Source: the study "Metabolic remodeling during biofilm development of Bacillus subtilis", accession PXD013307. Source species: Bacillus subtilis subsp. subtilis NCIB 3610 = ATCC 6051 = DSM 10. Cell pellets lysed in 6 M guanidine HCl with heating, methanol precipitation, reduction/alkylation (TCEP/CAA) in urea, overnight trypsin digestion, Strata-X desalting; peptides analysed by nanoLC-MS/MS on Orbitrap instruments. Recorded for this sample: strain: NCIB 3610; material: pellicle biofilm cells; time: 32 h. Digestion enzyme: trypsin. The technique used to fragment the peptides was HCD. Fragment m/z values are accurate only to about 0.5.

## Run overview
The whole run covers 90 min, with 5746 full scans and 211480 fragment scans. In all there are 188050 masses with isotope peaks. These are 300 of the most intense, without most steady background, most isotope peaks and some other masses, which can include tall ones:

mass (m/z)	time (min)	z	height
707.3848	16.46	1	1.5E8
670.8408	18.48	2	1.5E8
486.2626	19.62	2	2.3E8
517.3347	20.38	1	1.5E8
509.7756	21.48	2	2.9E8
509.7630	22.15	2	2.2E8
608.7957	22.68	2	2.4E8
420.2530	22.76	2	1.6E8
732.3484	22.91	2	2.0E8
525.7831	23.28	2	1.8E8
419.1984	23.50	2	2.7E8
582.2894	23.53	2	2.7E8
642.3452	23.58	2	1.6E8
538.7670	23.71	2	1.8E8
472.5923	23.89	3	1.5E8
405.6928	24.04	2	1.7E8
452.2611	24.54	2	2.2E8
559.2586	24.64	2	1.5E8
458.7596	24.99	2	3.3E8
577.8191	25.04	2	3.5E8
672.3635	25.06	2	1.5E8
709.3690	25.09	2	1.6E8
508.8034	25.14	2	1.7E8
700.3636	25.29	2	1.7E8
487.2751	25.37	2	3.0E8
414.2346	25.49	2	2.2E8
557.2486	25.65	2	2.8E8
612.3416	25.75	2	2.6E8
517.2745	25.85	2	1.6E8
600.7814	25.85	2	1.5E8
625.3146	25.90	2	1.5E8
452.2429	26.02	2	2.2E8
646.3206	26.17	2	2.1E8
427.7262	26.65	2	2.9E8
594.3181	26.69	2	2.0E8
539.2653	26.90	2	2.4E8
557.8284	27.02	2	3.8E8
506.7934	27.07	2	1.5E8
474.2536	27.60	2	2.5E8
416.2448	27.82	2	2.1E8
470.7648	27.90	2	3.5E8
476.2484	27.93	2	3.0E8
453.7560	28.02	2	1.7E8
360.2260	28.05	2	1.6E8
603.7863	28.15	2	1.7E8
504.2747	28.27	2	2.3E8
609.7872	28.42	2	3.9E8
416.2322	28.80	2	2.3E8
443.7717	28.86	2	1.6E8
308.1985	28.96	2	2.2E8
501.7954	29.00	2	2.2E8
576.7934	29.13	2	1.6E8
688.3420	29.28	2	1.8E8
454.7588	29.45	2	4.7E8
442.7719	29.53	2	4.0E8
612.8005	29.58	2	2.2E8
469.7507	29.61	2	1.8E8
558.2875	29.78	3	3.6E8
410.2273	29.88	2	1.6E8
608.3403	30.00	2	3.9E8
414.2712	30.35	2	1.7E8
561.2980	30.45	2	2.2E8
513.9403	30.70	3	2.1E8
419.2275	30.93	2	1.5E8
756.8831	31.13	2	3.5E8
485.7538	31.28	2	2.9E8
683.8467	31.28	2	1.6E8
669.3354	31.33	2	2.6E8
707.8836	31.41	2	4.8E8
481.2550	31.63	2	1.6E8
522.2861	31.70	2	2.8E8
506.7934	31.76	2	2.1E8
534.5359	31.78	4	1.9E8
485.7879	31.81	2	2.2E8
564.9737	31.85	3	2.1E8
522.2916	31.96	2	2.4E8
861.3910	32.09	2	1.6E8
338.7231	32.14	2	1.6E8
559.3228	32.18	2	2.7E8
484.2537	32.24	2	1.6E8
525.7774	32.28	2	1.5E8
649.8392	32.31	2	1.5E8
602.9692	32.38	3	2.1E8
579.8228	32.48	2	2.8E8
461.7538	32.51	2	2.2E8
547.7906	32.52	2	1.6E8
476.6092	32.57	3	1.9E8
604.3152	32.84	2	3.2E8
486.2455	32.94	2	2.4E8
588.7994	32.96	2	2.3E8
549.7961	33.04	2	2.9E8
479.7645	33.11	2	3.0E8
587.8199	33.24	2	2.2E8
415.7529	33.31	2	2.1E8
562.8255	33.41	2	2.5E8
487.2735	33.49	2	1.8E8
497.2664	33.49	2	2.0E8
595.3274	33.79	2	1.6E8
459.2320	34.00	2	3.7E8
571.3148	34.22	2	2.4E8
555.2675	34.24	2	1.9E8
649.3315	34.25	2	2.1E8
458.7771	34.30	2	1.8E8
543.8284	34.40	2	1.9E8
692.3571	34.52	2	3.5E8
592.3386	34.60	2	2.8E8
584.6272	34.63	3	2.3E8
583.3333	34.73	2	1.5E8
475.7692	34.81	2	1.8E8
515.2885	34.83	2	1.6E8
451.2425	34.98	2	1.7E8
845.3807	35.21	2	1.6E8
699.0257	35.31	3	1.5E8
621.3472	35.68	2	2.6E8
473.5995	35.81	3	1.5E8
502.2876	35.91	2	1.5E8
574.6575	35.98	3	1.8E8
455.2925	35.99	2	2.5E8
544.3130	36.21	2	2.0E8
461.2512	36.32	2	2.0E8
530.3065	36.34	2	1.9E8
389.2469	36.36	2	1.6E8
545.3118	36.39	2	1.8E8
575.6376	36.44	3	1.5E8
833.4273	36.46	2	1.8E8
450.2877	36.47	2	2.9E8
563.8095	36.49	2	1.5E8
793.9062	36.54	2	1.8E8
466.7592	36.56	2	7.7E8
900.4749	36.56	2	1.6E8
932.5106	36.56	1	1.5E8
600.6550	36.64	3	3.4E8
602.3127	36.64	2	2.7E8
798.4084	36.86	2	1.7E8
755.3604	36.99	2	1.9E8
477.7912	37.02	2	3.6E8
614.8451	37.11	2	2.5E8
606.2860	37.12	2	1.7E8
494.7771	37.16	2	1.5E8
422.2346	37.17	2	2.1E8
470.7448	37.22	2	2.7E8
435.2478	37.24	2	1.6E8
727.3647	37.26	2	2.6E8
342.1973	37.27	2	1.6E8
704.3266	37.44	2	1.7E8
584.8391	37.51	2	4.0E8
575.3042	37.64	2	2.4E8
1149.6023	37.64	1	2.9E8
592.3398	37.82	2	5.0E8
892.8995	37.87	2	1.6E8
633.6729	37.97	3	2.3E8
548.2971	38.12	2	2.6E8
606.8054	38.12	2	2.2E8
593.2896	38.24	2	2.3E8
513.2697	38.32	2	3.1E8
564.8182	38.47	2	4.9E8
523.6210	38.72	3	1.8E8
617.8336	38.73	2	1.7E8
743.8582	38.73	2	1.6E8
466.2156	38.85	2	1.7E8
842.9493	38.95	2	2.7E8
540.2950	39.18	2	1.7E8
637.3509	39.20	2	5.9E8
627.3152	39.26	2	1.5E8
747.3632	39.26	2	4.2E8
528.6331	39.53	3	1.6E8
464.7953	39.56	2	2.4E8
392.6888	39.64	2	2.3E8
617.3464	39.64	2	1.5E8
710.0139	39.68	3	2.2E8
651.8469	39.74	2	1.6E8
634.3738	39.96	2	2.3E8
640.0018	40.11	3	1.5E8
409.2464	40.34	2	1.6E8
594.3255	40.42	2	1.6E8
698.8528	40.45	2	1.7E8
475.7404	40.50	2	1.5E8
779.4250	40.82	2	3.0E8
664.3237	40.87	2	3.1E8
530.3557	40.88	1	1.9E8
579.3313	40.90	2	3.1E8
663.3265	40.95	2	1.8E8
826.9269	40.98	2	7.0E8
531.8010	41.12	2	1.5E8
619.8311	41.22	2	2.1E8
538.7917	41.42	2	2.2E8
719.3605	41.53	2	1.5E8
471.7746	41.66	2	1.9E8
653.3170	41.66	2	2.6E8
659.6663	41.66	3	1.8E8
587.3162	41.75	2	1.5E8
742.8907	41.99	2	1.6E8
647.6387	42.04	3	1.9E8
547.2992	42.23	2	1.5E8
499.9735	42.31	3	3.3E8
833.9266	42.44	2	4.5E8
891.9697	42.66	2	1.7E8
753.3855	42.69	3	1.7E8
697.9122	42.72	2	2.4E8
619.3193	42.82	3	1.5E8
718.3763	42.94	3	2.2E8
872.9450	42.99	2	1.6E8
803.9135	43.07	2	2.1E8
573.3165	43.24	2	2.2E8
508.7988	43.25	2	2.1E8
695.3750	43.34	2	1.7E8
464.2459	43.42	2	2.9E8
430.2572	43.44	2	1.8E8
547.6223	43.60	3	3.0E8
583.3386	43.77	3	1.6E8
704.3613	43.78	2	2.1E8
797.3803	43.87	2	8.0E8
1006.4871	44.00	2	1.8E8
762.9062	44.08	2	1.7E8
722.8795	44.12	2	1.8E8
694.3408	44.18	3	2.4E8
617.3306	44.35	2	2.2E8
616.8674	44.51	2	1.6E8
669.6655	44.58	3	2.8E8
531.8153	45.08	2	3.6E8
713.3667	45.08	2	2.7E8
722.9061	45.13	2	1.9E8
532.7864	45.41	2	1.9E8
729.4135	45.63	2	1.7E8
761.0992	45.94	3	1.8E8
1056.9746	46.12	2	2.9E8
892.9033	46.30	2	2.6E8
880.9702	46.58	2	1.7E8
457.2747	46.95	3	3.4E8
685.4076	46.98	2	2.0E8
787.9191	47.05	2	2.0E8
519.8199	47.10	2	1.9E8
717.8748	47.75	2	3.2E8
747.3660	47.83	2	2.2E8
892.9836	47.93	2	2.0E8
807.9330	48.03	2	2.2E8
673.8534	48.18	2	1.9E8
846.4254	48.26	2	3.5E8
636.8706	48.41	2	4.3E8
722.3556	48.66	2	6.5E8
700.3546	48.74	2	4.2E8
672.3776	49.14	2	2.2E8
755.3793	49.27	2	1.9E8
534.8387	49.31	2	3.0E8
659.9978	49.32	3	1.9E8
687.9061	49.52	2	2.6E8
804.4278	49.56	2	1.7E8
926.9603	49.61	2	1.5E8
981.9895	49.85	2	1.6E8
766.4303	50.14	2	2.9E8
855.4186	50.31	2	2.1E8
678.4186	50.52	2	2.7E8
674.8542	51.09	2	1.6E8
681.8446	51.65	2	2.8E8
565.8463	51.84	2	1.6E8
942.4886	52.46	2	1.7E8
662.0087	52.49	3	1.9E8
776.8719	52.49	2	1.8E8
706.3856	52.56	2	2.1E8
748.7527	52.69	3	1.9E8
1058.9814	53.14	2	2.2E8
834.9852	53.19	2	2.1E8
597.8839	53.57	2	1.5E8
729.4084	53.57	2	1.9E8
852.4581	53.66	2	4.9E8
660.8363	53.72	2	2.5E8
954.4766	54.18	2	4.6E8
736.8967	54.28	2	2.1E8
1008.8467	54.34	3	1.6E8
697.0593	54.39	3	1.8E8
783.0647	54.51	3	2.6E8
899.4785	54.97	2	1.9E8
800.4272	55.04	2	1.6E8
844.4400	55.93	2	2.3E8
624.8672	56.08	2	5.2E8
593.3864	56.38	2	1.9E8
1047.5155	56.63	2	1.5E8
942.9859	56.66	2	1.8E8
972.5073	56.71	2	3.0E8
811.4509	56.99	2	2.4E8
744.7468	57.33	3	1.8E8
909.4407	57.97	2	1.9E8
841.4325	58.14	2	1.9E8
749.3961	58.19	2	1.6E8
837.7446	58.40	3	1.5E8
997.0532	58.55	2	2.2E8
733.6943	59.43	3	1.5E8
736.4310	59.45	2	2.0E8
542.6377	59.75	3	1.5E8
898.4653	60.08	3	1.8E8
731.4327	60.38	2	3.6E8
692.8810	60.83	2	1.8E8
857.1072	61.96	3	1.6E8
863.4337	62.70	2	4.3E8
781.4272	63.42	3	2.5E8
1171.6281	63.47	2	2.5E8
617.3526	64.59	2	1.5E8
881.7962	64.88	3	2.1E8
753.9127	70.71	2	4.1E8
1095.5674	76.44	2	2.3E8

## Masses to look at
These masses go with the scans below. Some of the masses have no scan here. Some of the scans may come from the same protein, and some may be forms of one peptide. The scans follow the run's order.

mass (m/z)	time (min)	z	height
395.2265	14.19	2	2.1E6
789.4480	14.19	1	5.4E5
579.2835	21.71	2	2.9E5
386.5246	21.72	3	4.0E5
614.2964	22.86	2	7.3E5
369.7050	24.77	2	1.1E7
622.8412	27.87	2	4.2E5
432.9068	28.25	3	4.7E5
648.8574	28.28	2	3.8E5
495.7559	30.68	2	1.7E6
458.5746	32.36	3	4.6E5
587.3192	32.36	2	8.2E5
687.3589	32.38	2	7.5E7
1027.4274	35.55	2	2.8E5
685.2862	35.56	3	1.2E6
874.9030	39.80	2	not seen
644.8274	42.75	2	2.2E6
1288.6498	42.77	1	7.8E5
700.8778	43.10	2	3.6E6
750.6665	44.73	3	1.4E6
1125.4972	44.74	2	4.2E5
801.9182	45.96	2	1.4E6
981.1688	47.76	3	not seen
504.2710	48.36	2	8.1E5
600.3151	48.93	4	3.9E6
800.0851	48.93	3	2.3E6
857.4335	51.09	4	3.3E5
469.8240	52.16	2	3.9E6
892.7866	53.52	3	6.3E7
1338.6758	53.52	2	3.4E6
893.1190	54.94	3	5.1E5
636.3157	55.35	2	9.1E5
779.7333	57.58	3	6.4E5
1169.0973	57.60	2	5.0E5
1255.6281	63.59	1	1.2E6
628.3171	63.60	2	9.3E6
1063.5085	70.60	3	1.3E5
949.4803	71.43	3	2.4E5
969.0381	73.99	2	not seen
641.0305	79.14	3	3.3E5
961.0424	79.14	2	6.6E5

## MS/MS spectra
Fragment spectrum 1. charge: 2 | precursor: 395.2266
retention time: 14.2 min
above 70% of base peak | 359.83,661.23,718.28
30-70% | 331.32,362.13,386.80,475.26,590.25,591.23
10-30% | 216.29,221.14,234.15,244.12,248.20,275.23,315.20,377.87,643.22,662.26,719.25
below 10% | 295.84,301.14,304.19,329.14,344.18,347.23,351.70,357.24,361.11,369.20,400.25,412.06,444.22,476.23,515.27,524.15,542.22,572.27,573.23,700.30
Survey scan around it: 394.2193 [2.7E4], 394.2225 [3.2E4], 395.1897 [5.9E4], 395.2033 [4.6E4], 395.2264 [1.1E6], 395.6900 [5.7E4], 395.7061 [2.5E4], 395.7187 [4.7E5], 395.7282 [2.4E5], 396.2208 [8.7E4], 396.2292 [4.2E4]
Interpreted peaks: 275.23 [y2]; 295.84 [y5 2+]; 331.32 [y6 2+]; 344.18 [y3-H2O]; 359.83 [y7 2+]; 362.13 [y3]; 475.26 [y4]; 476.23 [y4 M+1]; 515.27 [b6]; 572.27 [y5-H2O]; 590.25 [y5]; 643.22 [b7]; 661.23 [y6]; 662.26 [y6 M+1]; 700.30 [y7-H2O]; 718.28 [y7]; 719.25 [y7 M+1]
Match: AGADLSKK, confident, 98%

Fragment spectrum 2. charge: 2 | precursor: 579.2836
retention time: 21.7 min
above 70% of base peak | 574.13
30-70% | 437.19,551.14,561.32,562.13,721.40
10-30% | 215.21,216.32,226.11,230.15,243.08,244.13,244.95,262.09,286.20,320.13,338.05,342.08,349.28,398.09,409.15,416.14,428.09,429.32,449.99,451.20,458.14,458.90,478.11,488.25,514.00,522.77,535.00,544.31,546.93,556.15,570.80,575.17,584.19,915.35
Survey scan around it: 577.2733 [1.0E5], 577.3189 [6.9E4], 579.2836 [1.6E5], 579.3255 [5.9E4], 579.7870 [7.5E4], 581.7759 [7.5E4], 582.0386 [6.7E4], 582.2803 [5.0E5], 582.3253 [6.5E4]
Interpreted peaks: 215.21 [a2]; 243.08 [b2]; 244.13 [y2-H2O]; 262.09 [y2]; 349.28 [y3]; 409.15 [a4]; 437.19 [b4]; 458.14 [y9 2+]; 522.77 [y10 2+]; 556.15 [y6-H2O or a5]; 574.13 [y6]; 575.17 [y6 M+1]; 584.19 [b5]; 721.40 [y7]; 915.35 [y9]
Match: IEGHFPGASDK, confident, 99%

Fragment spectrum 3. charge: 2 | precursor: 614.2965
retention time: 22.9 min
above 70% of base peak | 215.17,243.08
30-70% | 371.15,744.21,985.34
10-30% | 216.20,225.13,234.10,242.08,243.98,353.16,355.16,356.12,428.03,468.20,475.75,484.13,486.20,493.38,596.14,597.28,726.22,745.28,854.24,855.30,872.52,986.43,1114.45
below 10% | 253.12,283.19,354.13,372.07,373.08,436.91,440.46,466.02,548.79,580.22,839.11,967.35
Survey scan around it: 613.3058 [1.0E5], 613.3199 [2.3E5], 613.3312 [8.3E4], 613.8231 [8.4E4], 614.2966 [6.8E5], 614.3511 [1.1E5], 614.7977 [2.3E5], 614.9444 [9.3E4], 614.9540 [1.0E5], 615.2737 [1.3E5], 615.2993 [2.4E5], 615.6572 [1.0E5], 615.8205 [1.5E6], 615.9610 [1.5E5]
Interpreted peaks: 243.08 [y2-NH3]; 355.16 [y3-H2O]; 436.91 [y7 2+]; 466.02 [b4-H2O]; 484.13 [b4]; 744.21 [y6]; 745.28 [y6 M+1]; 855.30 [b7]; 872.52 [y7]
Match: (pyro)-QEDQQDQLLK, probable, 90%

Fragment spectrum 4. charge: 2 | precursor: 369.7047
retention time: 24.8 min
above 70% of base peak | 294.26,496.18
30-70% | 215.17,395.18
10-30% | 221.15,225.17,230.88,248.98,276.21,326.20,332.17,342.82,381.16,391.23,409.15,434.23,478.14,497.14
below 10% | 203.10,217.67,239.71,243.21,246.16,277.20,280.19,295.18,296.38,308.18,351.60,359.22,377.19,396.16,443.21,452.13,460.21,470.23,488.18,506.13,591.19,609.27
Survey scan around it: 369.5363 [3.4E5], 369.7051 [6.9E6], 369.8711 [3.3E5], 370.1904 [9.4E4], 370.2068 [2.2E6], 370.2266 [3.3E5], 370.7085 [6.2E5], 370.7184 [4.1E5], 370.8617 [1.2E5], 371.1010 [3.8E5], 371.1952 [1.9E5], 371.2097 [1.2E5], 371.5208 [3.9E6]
Interpreted peaks: no assignments
Match: no reliable match

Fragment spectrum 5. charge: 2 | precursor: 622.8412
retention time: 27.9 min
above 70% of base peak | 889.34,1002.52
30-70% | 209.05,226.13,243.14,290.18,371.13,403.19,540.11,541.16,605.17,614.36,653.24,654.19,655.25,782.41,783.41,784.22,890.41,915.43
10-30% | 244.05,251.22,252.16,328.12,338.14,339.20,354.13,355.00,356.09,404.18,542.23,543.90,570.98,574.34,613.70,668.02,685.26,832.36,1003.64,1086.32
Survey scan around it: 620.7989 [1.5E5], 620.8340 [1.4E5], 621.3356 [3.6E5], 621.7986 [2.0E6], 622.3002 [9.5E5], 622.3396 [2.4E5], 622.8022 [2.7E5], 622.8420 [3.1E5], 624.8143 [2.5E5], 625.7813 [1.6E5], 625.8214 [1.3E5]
Interpreted peaks: 243.14 [b2]; 328.12 [a3]; 338.14 [b3-H2O]; 354.13 [y3-NH3]; 356.09 [b3]; 371.13 [y3]; 613.70 [p-H2O 2+]; 685.26 [y6]; 832.36 [y7]; 889.34 [y8]; 890.41 [y8 M+1]; 1002.52 [y9]; 1003.64 [y9 M+1]
Match: NKLGFNAEPVR, confident, 99%

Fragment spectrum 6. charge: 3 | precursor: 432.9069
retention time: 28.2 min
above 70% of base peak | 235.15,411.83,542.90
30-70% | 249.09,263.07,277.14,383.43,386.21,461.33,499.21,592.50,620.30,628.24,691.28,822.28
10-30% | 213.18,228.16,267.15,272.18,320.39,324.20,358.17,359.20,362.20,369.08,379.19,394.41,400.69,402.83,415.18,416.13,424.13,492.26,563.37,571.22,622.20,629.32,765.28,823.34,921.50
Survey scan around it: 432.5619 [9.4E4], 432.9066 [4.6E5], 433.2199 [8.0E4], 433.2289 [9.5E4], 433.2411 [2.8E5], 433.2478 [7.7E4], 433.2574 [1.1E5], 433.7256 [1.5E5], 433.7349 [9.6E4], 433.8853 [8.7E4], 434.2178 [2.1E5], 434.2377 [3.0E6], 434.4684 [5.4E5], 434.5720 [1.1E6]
Interpreted peaks: 213.18 [b2]; 358.17 [b3-H2O]; 362.20 [y9 3+]; 369.08 [y3-NH3]; 383.43 [y6 2+]; 386.21 [y3]; 402.83 [y7-H2O 2+]; 411.83 [y7 2+]; 461.33 [y8 2+]; 499.21 [y4]; 542.90 [y9 2+]; 592.50 [y10 2+]; 628.24 [y5]; 629.32 [y5 M+1]; 765.28 [y6]; 822.28 [y7]; 823.34 [y7 M+1]; 921.50 [y8]
Match: IVYVGHELPNR, confident, 99%

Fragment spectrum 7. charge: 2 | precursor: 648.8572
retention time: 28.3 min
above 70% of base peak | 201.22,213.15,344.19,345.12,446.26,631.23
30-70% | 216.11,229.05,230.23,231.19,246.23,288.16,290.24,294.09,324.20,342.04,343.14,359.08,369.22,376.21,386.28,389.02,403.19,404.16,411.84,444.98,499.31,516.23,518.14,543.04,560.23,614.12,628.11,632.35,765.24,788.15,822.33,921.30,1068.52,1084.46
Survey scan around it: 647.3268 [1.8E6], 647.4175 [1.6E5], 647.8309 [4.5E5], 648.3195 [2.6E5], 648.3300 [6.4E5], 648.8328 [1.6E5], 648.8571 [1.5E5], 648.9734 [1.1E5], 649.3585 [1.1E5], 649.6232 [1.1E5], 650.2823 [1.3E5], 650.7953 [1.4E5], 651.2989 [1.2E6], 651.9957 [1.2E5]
Same neutral mass as scan 6, at another charge and at about the same time. Recurring here: scan 6's y3, y4, y5, y6, y7, y7 2+, y8 and y9 2+.
Interpreted peaks: 213.15 [b2]; 376.21 [b3]; 386.28 [y3]; 411.84 [y7 2+]; 499.31 [y4]; 543.04 [y9 2+]; 628.11 [y5]; 765.24 [y6]; 822.33 [y7]; 921.30 [y8]; 1084.46 [y9]
Match: IVYVGHELPNR, confident, 99%

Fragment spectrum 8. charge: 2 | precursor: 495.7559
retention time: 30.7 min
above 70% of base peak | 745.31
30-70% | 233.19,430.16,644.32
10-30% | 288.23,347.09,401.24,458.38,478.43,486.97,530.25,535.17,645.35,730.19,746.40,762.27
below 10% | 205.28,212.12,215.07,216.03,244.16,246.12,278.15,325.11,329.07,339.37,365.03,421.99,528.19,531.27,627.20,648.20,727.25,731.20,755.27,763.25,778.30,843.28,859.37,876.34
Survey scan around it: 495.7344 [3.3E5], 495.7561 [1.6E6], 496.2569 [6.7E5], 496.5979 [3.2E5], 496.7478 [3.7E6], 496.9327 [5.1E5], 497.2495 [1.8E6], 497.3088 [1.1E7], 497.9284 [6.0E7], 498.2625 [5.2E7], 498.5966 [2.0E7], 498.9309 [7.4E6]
Interpreted peaks: 246.12 [b3]; 288.23 [y2]; 329.07 [b4-H2O]; 347.09 [b4]; 401.24 [y3]; 458.38 [y8-H2O 2+]; 486.97 [p-H2O 2+]; 530.25 [y4]; 531.27 [y4 M+1]; 627.20 [y5-NH3]; 644.32 [y5]; 645.35 [y5 M+1]; 745.31 [y6]; 746.40 [y6 M+1]; 859.37 [y7-NH3]; 876.34 [y7]
Match: GGMTNELIR, confident, 99%

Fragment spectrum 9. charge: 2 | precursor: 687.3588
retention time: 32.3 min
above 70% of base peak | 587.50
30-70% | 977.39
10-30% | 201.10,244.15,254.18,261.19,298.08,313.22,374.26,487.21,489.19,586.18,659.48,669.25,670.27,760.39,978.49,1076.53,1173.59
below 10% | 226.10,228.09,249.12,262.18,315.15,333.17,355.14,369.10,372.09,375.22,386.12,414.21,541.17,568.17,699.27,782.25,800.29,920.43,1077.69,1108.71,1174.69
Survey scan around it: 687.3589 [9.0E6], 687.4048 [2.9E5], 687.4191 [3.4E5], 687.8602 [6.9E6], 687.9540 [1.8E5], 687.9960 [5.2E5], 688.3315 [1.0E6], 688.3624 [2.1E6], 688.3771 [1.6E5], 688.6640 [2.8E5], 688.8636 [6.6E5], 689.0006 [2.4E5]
Interpreted peaks: 201.10 [b2]; 244.15 [y2-NH3]; 261.19 [y2]; 298.08 [b3]; 369.10 [a4]; 374.26 [y3]; 375.22 [y3 M+1]; 487.21 [y4]; 489.19 [y9 2+]; 586.18 [a6]; 587.50 [y11 2+]; 659.48 [y6]; 760.39 [y7]; 920.43 [y8]; 977.39 [y9]; 978.49 [y9 M+1]; 1076.53 [y10]; 1077.69 [y10 M+1]; 1173.59 [y11]; 1174.69 [y11 M+1]
Match: AEPVGC(cam)TATILNK, confident, 99%

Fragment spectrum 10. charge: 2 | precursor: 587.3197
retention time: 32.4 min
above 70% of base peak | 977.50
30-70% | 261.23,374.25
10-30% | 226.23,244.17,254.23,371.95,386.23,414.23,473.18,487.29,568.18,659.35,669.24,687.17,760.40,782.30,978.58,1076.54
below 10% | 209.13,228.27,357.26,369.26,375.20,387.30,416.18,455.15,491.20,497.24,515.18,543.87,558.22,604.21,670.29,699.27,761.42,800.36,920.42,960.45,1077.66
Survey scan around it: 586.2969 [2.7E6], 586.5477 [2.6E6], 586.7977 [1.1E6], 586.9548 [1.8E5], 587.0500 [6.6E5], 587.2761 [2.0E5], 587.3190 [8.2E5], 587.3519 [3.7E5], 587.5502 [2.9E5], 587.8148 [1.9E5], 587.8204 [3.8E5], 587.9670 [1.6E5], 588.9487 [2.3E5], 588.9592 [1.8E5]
Compared with scan 9, the neutral mass is about 200.08 Da lighter. The two peak together, so the shorter may have broken off the longer in the ion source. Recurring here: that scan's y2, y3, y4, y6, y7, y8, y9 and y10.
Interpreted peaks: 226.23 [a3]; 244.17 [y2-NH3]; 254.23 [b3]; 261.23 [y2]; 357.26 [y3-NH3]; 374.25 [y3]; 375.20 [y3 M+1]; 386.23 [a4]; 414.23 [b4]; 487.29 [y4]; 497.24 [b5-H2O]; 515.18 [b5]; 558.22 [a6]; 568.18 [b6-H2O]; 659.35 [y6]; 669.24 [b7-H2O]; 687.17 [b7]; 760.40 [y7]; 761.42 [y7 M+1]; 782.30 [b8-H2O]; 800.36 [b8]; 920.42 [y8]; 960.45 [y9-NH3]; 977.50 [y9]; 978.58 [y9 M+1]; 1076.54 [y10]; 1077.66 [y10 M+1]
Match: PVGC(cam)TATILNK, confident, 99%

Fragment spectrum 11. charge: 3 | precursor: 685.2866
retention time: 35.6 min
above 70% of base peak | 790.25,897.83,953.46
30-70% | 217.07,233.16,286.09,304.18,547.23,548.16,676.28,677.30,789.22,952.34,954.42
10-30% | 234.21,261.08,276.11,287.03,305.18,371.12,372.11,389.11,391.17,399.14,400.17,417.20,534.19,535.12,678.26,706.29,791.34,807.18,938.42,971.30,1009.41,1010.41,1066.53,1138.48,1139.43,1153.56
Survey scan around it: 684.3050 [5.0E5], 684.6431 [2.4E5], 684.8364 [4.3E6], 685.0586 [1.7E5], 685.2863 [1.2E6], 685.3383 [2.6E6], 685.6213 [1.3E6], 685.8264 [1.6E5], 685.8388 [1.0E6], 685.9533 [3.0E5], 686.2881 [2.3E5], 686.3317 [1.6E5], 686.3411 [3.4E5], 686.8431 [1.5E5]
Interpreted peaks: 233.16 [a2]; 261.08 [b2]; 371.12 [b4-H2O]; 389.11 [b4]; 534.19 [y4]; 535.12 [y4 M+1]; 706.29 [y6]; 807.18 [y7]; 897.83 [y16 2+]; 938.42 [y8]; 971.30 [y17 2+]; 1009.41 [y9]; 1010.41 [y9 M+1]; 1138.48 [y10]; 1139.43 [y10 M+1]
Match: LFGADC(cam)DHEAMTGDEVMR, confident, 99%

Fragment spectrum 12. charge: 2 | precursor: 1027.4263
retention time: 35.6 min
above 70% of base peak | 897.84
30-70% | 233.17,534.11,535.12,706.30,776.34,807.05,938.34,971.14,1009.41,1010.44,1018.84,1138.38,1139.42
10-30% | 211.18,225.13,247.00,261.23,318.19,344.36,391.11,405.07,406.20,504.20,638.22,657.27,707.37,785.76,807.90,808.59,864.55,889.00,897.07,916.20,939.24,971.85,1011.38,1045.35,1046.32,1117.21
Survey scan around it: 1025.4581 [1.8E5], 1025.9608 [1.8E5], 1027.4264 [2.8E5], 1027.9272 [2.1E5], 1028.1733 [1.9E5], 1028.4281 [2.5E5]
The same neutral mass as scan 11, at another charge and at about the same time. Recurring here: scan 11's y4, y6, y7, y8, y9, y10, y16 2+ and y17 2+.
Interpreted peaks: 233.17 [a2]; 261.23 [b2]; 318.19 [b3]; 405.07 [y3]; 504.20 [b5]; 534.11 [y4]; 638.22 [y11 2+]; 706.30 [y6]; 707.37 [y6 M+1]; 807.05 [y7]; 807.90 [y7 M+1]; 897.84 [y16 2+]; 916.20 [b8]; 938.34 [y8]; 939.24 [y8 M+1]; 971.14 [y17 2+]; 1009.41 [y9]; 1018.84 [p-H2O 2+]; 1045.35 [b9]; 1138.38 [y10]
Match: LFGADC(cam)DHEAMTGDEVMR, confident, 99%

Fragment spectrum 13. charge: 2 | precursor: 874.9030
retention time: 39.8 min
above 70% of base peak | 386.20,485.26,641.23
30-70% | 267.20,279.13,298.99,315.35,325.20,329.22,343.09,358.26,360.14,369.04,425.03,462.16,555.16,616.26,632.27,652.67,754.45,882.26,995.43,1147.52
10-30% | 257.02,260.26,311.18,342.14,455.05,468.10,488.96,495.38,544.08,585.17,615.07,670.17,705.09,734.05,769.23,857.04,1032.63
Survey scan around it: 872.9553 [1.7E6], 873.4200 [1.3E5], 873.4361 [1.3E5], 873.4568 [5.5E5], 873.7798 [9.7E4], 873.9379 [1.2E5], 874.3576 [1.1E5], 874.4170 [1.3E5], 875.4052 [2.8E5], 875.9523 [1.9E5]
Interpreted peaks: 298.99 [a2]; 311.18 [y3-H2O]; 329.22 [y3]; 386.20 [y4]; 455.05 [b3]; 485.26 [y5]; 585.17 [b4-NH3]; 641.23 [y7]; 754.45 [y8]; 995.43 [b7]; 1032.63 [y10]; 1147.52 [y11]
Match: YYQM(ox)DDYLGVVGPGR, confident, 99%

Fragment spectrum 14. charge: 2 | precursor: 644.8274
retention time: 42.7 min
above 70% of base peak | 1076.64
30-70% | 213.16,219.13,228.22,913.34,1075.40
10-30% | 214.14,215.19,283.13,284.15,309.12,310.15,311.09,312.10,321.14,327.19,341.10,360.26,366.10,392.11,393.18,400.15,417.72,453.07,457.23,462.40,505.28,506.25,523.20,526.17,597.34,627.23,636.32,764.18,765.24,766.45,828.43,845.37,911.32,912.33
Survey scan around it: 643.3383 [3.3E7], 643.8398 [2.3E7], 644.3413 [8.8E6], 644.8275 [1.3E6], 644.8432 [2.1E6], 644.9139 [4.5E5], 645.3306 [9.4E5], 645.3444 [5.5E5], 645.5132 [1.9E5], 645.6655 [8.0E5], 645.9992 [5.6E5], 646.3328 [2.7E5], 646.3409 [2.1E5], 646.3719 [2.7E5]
Interpreted peaks: 219.13 [y2]; 228.22 [b2]; 309.12 [b3-H2O]; 310.15 [b3-NH3]; 327.19 [b3]; 366.10 [y3]; 505.28 [b5-H2O]; 506.25 [b5-NH3]; 523.20 [b5]
Match: QVVPVLTDAM(ox)AE, confident, 99%

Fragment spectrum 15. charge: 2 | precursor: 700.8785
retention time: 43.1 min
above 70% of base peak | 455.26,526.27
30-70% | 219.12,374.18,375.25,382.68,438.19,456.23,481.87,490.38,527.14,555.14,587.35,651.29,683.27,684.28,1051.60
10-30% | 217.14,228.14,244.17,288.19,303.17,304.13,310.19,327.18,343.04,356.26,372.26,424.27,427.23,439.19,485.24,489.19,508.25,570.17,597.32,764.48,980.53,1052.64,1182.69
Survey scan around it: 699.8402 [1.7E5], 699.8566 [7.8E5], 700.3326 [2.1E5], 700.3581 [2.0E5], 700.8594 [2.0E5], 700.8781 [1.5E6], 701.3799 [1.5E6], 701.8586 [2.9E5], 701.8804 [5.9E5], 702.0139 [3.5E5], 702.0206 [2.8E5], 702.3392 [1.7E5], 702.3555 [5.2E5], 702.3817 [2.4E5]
Interpreted peaks: 219.12 [y2]; 356.26 [b3]; 427.23 [a4]; 438.19 [b4-NH3]; 455.26 [b4]; 526.27 [b10 2+]; 651.29 [b6]; 764.48 [b7]; 980.53 [b9]; 1051.60 [b10]; 1052.64 [b10 M+1]; 1182.69 [b11]
Match: KQVVPVLTDAMAE, confident, 99%

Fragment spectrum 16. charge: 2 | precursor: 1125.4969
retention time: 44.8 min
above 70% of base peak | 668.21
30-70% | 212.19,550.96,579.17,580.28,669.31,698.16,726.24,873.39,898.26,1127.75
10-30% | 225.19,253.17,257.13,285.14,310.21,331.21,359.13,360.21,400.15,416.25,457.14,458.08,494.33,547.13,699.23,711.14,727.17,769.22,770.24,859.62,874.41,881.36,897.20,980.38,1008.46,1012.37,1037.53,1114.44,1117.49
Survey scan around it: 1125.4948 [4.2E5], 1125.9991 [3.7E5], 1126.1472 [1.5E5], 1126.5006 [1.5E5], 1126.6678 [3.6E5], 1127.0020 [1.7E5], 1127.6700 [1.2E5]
Interpreted peaks: 310.21 [y2]; 457.14 [y3]; 579.17 [b4]; 668.21 [y5]; 669.31 [y5 M+1]; 698.16 [a5]; 726.24 [b5]; 769.22 [y6]; 873.39 [b6]; 874.41 [b6 M+1]; 897.20 [y8 or b15 2+]; 1008.46 [a7]; 1012.37 [y9]
Match: YYDHFFYTTDGATPNFYK, confident, 99%

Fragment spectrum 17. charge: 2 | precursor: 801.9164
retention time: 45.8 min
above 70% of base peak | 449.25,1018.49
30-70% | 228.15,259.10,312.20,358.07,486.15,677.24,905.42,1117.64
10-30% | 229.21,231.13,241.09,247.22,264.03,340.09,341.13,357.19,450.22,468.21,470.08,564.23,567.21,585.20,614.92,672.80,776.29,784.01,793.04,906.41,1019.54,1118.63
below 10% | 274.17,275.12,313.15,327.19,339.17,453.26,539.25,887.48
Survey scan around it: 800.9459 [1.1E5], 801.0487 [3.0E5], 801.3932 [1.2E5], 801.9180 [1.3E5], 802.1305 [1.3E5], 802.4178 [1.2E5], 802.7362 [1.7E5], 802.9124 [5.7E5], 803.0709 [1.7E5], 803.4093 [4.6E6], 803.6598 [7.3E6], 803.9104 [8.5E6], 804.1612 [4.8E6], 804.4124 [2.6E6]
Interpreted peaks: 231.13 [a2]; 241.09 [b2-H2O]; 259.10 [b2]; 312.20 [y2]; 340.09 [b3-H2O]; 358.07 [b3]; 449.25 [y3]; 450.22 [y3 M+1]; 453.26 [y7 2+]; 468.21 [b4-H2O]; 486.15 [b4]; 564.23 [y4]; 567.21 [b5-H2O]; 585.20 [b5]; 672.80 [y11 2+]; 677.24 [y5]; 776.29 [y6]; 793.04 [p-H2O 2+]; 887.48 [y7-H2O]; 905.42 [y7]; 906.41 [y7 M+1]; 1018.49 [y8]; 1019.54 [y8 M+1]; 1117.64 [y9]; 1118.63 [y9 M+1]
Match: EEVQVLEVIDHHR, confident, 99%

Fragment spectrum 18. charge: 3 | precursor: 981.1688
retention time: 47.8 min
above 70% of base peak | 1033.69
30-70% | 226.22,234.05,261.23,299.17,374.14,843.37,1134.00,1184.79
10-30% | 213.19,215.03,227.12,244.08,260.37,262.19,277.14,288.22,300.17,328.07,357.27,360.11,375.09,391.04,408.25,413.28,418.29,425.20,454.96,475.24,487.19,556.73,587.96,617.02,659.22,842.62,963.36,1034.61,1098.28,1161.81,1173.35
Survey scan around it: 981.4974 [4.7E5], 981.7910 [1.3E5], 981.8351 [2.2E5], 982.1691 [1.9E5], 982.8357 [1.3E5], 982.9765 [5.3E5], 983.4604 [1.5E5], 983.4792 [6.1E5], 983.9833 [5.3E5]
Against scan 9, the neutral mass is about 1567.78 Da heavier. Recurring here: scan 9's y2, y3, y4, y6 and y11.
Interpreted peaks: 244.08 [y2-NH3 or y4 2+]; 261.23 [y2]; 288.22 [b5 2+]; 299.17 [b3]; 374.14 [y3]; 375.09 [y3 M+1]; 487.19 [y4]; 659.22 [y6]; 1033.69 [y18 2+]; 1098.28 [y19 2+]; 1134.00 [y20 2+]; 1173.35 [y11]
Match: IANFETAEPLYYRAEPVGC(cam)TATILNK, probable, 90%

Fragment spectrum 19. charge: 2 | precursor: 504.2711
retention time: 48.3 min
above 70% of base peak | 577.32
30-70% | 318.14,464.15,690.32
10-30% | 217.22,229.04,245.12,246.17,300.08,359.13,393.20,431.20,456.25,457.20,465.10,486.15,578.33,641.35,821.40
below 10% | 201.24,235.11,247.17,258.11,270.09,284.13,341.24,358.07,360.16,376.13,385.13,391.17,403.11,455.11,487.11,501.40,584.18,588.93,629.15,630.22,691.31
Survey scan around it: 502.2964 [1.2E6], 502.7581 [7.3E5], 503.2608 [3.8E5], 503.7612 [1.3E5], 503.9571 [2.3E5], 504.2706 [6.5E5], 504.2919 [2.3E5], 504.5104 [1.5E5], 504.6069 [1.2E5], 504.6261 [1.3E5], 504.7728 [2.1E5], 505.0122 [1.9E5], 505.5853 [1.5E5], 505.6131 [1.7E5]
Interpreted peaks: 229.04 [y2-NH3]; 246.17 [y2]; 300.08 [b3-H2O]; 318.14 [b3]; 376.13 [y3-NH3]; 393.20 [y3]; 403.11 [a4]; 431.20 [b4]; 464.15 [y4]; 465.10 [y4 M+1]; 577.32 [y5]; 578.33 [y5 M+1]; 690.32 [y6]; 691.31 [y6 M+1]; 821.40 [y7]
Match: ADMLLAFAR, confident, 99%

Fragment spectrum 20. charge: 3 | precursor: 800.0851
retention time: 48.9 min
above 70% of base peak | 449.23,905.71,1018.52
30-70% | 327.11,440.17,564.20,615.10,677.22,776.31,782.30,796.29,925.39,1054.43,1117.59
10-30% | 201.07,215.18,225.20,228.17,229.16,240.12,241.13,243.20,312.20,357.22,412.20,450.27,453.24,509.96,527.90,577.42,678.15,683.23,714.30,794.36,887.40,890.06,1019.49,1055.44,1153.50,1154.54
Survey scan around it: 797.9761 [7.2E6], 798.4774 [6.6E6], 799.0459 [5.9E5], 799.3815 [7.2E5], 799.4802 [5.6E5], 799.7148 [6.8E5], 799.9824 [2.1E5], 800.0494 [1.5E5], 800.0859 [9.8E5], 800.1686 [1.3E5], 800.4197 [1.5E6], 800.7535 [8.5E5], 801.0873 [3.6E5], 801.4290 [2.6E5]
Against scan 17, the neutral mass is about 795.42 Da heavier. The peaks in common include that scan's y2, y3, y4, y5, y6, y7 2+, y8 and y9. Moved by the same mass: scan 17's b2 to 1054.43 (b9 here), b3 to 1153.50 (b10 here).
Interpreted peaks: 225.20 [y3 2+]; 240.12 [b2]; 312.20 [y2]; 327.11 [b3]; 412.20 [a4]; 440.17 [b4]; 449.23 [y3]; 450.27 [y3 M+1]; 453.24 [y7 2+]; 509.96 [y8 2+]; 527.90 [b9 2+]; 564.20 [y4]; 577.42 [b10 2+]; 677.22 [y5]; 678.15 [y5 M+1]; 683.23 [b6]; 776.31 [y6]; 794.36 [p-H2O 3+]; 796.29 [b7]; 887.40 [y7-H2O]; 925.39 [b8]; 1018.52 [y8]; 1019.49 [y8 M+1]; 1054.43 [b9]; 1055.44 [b9 M+1]; 1117.59 [y9]; 1153.50 [b10]; 1154.54 [b10 M+1]
Match: (pyro)-QQSIKDIEEVQVLEVIDHHR, confident, 99%

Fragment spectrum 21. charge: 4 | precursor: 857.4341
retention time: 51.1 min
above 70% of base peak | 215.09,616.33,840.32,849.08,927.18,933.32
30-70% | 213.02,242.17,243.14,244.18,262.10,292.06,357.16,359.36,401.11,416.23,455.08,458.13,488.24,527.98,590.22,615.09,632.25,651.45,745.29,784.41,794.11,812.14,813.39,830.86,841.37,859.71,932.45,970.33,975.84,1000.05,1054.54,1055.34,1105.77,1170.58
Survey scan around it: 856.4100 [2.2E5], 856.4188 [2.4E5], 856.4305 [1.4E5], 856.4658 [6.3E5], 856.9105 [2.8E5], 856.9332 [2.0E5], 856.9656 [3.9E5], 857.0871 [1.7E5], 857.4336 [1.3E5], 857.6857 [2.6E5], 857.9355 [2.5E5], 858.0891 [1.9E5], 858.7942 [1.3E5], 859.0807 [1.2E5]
Interpreted peaks: 359.36 [y3]; 488.24 [y4]; 616.33 [y5]; 632.25 [b6]; 975.84 [y25 3+]; 1054.54 [y8]
Match: LGFNAEPVRLGQVNGETQYALDYFKQESPR, possible, 60%

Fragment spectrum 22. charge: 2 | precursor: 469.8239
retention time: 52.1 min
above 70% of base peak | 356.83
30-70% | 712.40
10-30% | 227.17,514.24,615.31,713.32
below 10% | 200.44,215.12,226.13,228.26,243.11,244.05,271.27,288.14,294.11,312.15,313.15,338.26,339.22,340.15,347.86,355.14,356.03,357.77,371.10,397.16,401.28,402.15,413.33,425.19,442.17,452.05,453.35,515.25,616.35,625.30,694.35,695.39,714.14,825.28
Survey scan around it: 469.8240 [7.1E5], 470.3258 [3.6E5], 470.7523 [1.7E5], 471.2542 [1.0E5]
Interpreted peaks: 227.17 [b2]; 288.14 [y2]; 347.86 [y6-H2O 2+]; 356.83 [y6 2+]; 401.28 [y3]; 402.15 [y3 M+1]; 425.19 [b4]; 514.24 [y4]; 515.25 [y4 M+1]; 615.31 [y5]; 616.35 [y5 M+1]; 694.35 [y6-H2O]; 712.40 [y6]; 713.32 [y6 M+1]
Match: LLPTLLLR, confident, 99%

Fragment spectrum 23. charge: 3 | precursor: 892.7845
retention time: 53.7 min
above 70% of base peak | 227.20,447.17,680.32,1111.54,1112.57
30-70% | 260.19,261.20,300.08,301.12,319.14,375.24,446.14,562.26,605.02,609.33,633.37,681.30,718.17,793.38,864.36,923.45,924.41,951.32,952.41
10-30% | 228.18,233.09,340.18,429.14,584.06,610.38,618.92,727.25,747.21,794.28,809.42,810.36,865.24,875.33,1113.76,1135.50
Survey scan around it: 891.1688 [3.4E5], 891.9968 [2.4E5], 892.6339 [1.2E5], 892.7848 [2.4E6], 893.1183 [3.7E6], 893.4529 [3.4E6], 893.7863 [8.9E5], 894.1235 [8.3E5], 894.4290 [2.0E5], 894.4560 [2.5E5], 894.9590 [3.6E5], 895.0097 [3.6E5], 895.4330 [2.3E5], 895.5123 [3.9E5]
Interpreted peaks: 227.20 [b2]; 260.19 [y2]; 340.18 [b3]; 375.24 [y3]; 429.14 [y4-NH3]; 446.14 [y4]; 609.33 [y5]; 610.38 [y5 M+1]; 618.92 [b11 2+]; 680.32 [y6]; 727.25 [b13 2+]; 793.38 [y7]; 794.28 [y7 M+1]; 809.42 [b7]; 864.36 [y8]; 865.24 [y8 M+1]; 923.45 [b8]; 924.41 [b8 M+1]; 951.32 [y9]; 1111.54 [y10]; 1135.50 [b10]
Match: ILIFGHQNPDTDTIC(cam)SAIAYADLK, confident, 99%

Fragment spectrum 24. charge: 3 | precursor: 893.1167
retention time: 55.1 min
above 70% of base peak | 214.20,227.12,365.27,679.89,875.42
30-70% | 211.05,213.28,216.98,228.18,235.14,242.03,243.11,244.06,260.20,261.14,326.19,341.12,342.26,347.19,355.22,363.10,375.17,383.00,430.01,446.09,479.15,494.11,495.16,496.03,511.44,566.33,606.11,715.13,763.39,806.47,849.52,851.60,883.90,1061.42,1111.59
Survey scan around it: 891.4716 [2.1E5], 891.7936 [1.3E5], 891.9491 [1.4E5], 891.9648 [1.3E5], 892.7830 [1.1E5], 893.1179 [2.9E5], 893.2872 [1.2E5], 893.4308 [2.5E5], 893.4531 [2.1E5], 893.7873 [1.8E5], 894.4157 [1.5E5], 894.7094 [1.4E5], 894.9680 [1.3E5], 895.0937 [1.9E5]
Interpreted peaks: 227.12 [b2]; 260.20 [y2]; 341.12 [b6 2+ or y6 2+]; 375.17 [y3]; 446.09 [y4]; 1111.59 [y10]
Match: ILIFGHQNPDTDTIC(cam)SAIAYADLK as its M+1 isotope, possible, 60%

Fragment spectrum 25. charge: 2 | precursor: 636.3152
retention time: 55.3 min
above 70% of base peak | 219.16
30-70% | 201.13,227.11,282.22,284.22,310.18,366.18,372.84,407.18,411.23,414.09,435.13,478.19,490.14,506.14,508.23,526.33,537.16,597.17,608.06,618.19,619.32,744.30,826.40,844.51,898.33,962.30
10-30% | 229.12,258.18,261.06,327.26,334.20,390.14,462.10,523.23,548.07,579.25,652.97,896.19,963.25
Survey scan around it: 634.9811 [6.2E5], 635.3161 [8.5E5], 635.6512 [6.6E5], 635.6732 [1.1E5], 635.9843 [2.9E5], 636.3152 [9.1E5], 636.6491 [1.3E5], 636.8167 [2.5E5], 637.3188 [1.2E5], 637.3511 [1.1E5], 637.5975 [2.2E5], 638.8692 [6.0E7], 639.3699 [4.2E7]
Against scan 14, this peptide measures about 17.02 Da lighter. Shared peaks include scan 14's y2 and y3. Moved by the same mass: that scan's b3 to 310.18, b5 to 506.14.
Interpreted peaks: 219.16 [y2]; 282.22 [a3]; 310.18 [b3]; 366.18 [y3]; 390.14 [b4-NH3]; 407.18 [b4]; 506.14 [b5]; 619.32 [b6]; 652.97 [y6]; 962.30 [y9]; 963.25 [y9 M+1]
Match: (pyro)-QVVPVLTDAM(ox)AE, confident, 99%

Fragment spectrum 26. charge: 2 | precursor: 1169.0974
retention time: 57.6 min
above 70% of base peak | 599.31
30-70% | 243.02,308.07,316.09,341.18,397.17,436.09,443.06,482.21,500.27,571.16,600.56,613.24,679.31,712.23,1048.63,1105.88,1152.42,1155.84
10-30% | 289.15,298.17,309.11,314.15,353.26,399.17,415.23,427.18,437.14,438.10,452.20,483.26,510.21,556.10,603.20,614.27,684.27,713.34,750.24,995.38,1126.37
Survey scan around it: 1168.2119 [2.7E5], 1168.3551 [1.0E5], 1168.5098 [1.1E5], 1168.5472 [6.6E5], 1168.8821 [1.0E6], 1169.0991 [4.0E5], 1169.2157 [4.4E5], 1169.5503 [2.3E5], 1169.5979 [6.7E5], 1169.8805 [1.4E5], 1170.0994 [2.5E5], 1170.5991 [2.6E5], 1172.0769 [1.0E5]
Interpreted peaks: 298.17 [b3]; 314.15 [y3-NH3]; 399.17 [a4]; 427.18 [b4]; 556.10 [b5]; 613.24 [b6]; 614.27 [b6 M+1]; 679.31 [y6]; 684.27 [a7]; 712.23 [b7]; 750.24 [y7]; 995.38 [y9]
Match: IALEEGVPAIDAYNMASFNIAK, probable, 90%

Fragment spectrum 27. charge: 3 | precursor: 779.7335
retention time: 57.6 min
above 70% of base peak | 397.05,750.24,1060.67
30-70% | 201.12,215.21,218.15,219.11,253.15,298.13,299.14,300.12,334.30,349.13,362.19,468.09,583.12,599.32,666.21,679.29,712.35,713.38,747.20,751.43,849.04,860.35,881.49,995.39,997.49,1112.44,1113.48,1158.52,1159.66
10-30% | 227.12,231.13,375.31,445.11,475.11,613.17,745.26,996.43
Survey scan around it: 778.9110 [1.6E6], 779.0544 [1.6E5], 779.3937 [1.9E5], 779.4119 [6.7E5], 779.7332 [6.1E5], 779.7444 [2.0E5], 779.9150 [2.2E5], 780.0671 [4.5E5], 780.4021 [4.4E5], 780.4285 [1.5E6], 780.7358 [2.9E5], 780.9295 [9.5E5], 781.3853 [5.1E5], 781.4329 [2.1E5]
Same neutral mass as scan 26, in a different charge state and at about the same time. Shared peaks include that scan's b3, b6, b7, y6, y7 and y9.
Interpreted peaks: 218.15 [y2]; 298.13 [b3]; 445.11 [y4]; 613.17 [b6]; 679.29 [y6]; 712.35 [b7]; 713.38 [b7 M+1]; 750.24 [y7]; 751.43 [y7 M+1]; 881.49 [y8]; 995.39 [y9]; 996.43 [y9 M+1]; 1060.67 [b20 2+]; 1112.44 [y21 2+]; 1158.52 [y10]
Match: IALEEGVPAIDAYNMASFNIAK, confident, 99%

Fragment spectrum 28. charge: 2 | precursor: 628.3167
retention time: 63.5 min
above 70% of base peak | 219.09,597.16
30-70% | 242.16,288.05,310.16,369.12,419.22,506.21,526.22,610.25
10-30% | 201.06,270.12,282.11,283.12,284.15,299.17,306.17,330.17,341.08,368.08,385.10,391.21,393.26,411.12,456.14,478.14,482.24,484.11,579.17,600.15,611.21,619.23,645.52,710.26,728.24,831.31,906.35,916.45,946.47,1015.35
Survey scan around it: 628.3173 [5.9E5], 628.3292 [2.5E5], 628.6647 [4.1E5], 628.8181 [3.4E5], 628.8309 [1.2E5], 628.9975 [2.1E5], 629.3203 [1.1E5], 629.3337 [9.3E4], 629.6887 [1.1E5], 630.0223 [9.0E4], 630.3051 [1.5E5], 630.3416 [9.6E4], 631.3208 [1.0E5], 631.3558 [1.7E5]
Compared with scan 25, the neutral mass is about 16.00 Da lighter. The peaks in common include that scan's b3, b5 and y2. Shifted by that mass: that scan's y9 to 946.47.
Interpreted peaks: 201.06 [y2-H2O]; 219.09 [y2]; 282.11 [a3]; 310.16 [b3]; 478.14 [a5]; 506.21 [b5]; 831.31 [y8-H2O]; 906.35 [b9]; 946.47 [y9]
Match: (pyro)-QVVPVLTDAMAE, probable, 90%

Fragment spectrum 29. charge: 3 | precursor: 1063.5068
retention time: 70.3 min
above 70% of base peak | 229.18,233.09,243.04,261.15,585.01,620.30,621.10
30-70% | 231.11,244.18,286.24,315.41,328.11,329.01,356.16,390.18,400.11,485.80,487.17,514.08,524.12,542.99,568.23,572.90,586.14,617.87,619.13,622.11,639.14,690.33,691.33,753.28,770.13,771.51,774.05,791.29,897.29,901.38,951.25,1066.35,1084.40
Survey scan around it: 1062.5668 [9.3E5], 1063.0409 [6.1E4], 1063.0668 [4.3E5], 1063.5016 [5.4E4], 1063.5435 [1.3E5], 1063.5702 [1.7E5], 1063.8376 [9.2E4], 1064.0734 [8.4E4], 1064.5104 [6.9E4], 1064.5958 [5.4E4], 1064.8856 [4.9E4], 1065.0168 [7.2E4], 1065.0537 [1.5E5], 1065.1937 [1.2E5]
Interpreted peaks: no assignments
Match: no confident match

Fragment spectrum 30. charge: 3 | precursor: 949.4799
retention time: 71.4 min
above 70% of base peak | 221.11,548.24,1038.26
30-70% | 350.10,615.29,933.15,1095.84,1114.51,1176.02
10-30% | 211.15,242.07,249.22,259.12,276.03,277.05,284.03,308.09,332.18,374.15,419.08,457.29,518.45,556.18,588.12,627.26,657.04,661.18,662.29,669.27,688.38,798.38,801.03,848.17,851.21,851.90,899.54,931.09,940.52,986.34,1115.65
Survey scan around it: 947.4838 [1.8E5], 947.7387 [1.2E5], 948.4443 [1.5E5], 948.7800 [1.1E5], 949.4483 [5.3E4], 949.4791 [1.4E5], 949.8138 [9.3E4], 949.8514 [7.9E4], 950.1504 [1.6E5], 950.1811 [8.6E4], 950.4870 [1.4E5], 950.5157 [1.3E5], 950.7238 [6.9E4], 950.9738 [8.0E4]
Interpreted peaks: 221.11 [b2]; 249.22 [b4 2+]; 332.18 [b3-H2O]; 350.10 [b3]; 548.24 [y4]; 657.04 [b5]; 661.18 [y5]; 798.38 [y6]; 801.03 [y13 2+]; 851.90 [y14 2+]; 899.54 [y7]; 931.09 [b15 2+]; 933.15 [y15 2+]; 986.34 [y8]; 1038.26 [y17 2+]; 1095.84 [y18 2+]; 1114.51 [y9]; 1115.65 [y9 M+1]; 1176.02 [y19 2+]
Match: GYEFC(cam)DPIYTLLFLQSTHLPYIR, confident, 99%

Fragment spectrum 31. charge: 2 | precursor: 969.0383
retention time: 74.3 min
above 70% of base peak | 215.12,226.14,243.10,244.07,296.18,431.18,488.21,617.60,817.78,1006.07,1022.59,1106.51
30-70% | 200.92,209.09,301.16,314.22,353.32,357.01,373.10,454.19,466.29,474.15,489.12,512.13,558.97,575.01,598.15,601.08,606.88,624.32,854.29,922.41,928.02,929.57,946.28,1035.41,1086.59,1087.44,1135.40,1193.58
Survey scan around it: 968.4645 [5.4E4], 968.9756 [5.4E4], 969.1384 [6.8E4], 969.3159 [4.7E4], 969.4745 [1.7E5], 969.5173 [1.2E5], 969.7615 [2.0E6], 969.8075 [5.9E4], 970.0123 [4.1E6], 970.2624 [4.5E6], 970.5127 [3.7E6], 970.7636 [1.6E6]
Interpreted peaks: 215.12 [a2]; 243.10 [b2]; 296.18 [b3-H2O]; 314.22 [b3]; 466.29 [b5-H2O]; 922.41 [y8]; 1035.41 [y9]; 1106.51 [y10]; 1193.58 [y11]
Match: EIAGLM(ox)LSAIISDSLLFK, probable, 90%

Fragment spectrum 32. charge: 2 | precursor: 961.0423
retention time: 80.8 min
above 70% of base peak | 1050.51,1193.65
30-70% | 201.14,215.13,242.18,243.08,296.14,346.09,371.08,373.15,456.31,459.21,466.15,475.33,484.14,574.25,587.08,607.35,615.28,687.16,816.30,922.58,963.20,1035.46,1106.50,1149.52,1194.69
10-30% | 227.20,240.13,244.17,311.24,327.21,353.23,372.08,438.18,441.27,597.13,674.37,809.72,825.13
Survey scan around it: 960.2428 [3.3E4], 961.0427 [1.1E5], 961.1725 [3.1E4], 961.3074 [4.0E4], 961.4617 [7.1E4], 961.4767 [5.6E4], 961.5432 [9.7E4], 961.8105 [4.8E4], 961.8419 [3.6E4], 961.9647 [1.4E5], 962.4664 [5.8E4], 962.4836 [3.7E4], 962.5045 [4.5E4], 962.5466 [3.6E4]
Compared with scan 31, this peptide measures about 15.99 Da lighter. Recurring here: that scan's b2, y8, y9, y10 and y11.
Interpreted peaks: 215.13 [a2]; 243.08 [b2]; 296.14 [b3-H2O]; 353.23 [b4-H2O]; 371.08 [b4]; 466.15 [b5-H2O]; 484.14 [b5]; 597.13 [b6-H2O or y11 2+]; 607.35 [y5]; 615.28 [b6]; 922.58 [y8]; 1035.46 [y9]; 1106.50 [y10]; 1193.65 [y11]; 1194.69 [y11 M+1]
Match: EIAGLMLSAIISDSLLFK, confident, 99%

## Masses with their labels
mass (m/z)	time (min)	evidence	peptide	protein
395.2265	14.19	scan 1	AGADLSKK	ppaC
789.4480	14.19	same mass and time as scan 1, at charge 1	AGADLSKK	ppaC
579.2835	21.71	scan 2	IEGHFPGASDK	yerA
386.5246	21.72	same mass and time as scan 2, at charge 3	IEGHFPGASDK	yerA
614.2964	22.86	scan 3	(pyro)-QEDQQDQLLK	ytxE
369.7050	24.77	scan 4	not assigned	-
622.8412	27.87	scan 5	NKLGFNAEPVR	ppaC
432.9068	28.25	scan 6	IVYVGHELPNR	yerA
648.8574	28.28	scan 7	IVYVGHELPNR	yerA
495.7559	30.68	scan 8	GGMTNELIR	yerA
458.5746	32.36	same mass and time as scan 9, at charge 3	AEPVGC(cam)TATILNK	ppaC
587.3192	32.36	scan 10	PVGC(cam)TATILNK	ppaC
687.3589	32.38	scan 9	AEPVGC(cam)TATILNK	ppaC
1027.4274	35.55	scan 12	LFGADC(cam)DHEAMTGDEVMR	yerA
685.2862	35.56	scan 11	LFGADC(cam)DHEAMTGDEVMR	yerA
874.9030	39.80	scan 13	YYQM(ox)DDYLGVVGPGR	yerA
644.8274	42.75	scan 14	QVVPVLTDAM(ox)AE	ppaC
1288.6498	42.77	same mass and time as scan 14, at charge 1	QVVPVLTDAM(ox)AE	ppaC
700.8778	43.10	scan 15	KQVVPVLTDAMAE	ppaC
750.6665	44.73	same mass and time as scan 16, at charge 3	YYDHFFYTTDGATPNFYK	yerA
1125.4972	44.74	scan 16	YYDHFFYTTDGATPNFYK	yerA
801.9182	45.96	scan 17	EEVQVLEVIDHHR	ppaC
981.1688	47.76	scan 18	IANFETAEPLYYRAEPVGC(cam)TATILNK	ppaC
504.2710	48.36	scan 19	ADMLLAFAR	yerA
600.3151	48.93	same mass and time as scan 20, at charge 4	(pyro)-QQSIKDIEEVQVLEVIDHHR	ppaC
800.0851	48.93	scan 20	(pyro)-QQSIKDIEEVQVLEVIDHHR	ppaC
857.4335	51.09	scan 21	LGFNAEPVRLGQVNGETQYALDYFKQESPR (uncertain)	ppaC, if the peptide is right
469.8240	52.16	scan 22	LLPTLLLR	yerA
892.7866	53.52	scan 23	ILIFGHQNPDTDTIC(cam)SAIAYADLK	ppaC
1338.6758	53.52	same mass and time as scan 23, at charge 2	ILIFGHQNPDTDTIC(cam)SAIAYADLK	ppaC
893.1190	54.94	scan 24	ILIFGHQNPDTDTIC(cam)SAIAYADLK as its M+1 isotope (uncertain)	ppaC, if the peptide is right
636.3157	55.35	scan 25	(pyro)-QVVPVLTDAM(ox)AE	ppaC
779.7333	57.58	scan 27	IALEEGVPAIDAYNMASFNIAK	yerA
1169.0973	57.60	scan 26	IALEEGVPAIDAYNMASFNIAK	yerA
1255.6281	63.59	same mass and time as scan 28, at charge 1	(pyro)-QVVPVLTDAMAE	ppaC
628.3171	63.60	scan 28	(pyro)-QVVPVLTDAMAE	ppaC
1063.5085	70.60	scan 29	not assigned	-
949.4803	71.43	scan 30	GYEFC(cam)DPIYTLLFLQSTHLPYIR	yerA
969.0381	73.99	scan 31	EIAGLM(ox)LSAIISDSLLFK	ppaC
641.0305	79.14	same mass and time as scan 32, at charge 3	EIAGLMLSAIISDSLLFK	ppaC
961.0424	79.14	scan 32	EIAGLMLSAIISDSLLFK	ppaC

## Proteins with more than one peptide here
- Scans 1, 5, 9, 10, 14, 15, 17, 18, 20, 23, 25, 28, 31 and 32: 11 peptides of Manganese-dependent inorganic pyrophosphatase (ppaC, P37487). These scans cover residues 4-38, 80-125, 137-154, 187-194 and 297-309 of its 309 residues. Scans 21 and 24 may belong here too.
- Scans 2, 6, 7, 8, 11, 12, 13, 16, 19, 22, 26, 27 and 30: 10 peptides of Putative adenine deaminase YerA (yerA, O34909). These scans cover residues 24-31, 55-65, 207-217, 224-241, 274-337, 478-486 and 537-559 of its 580 residues.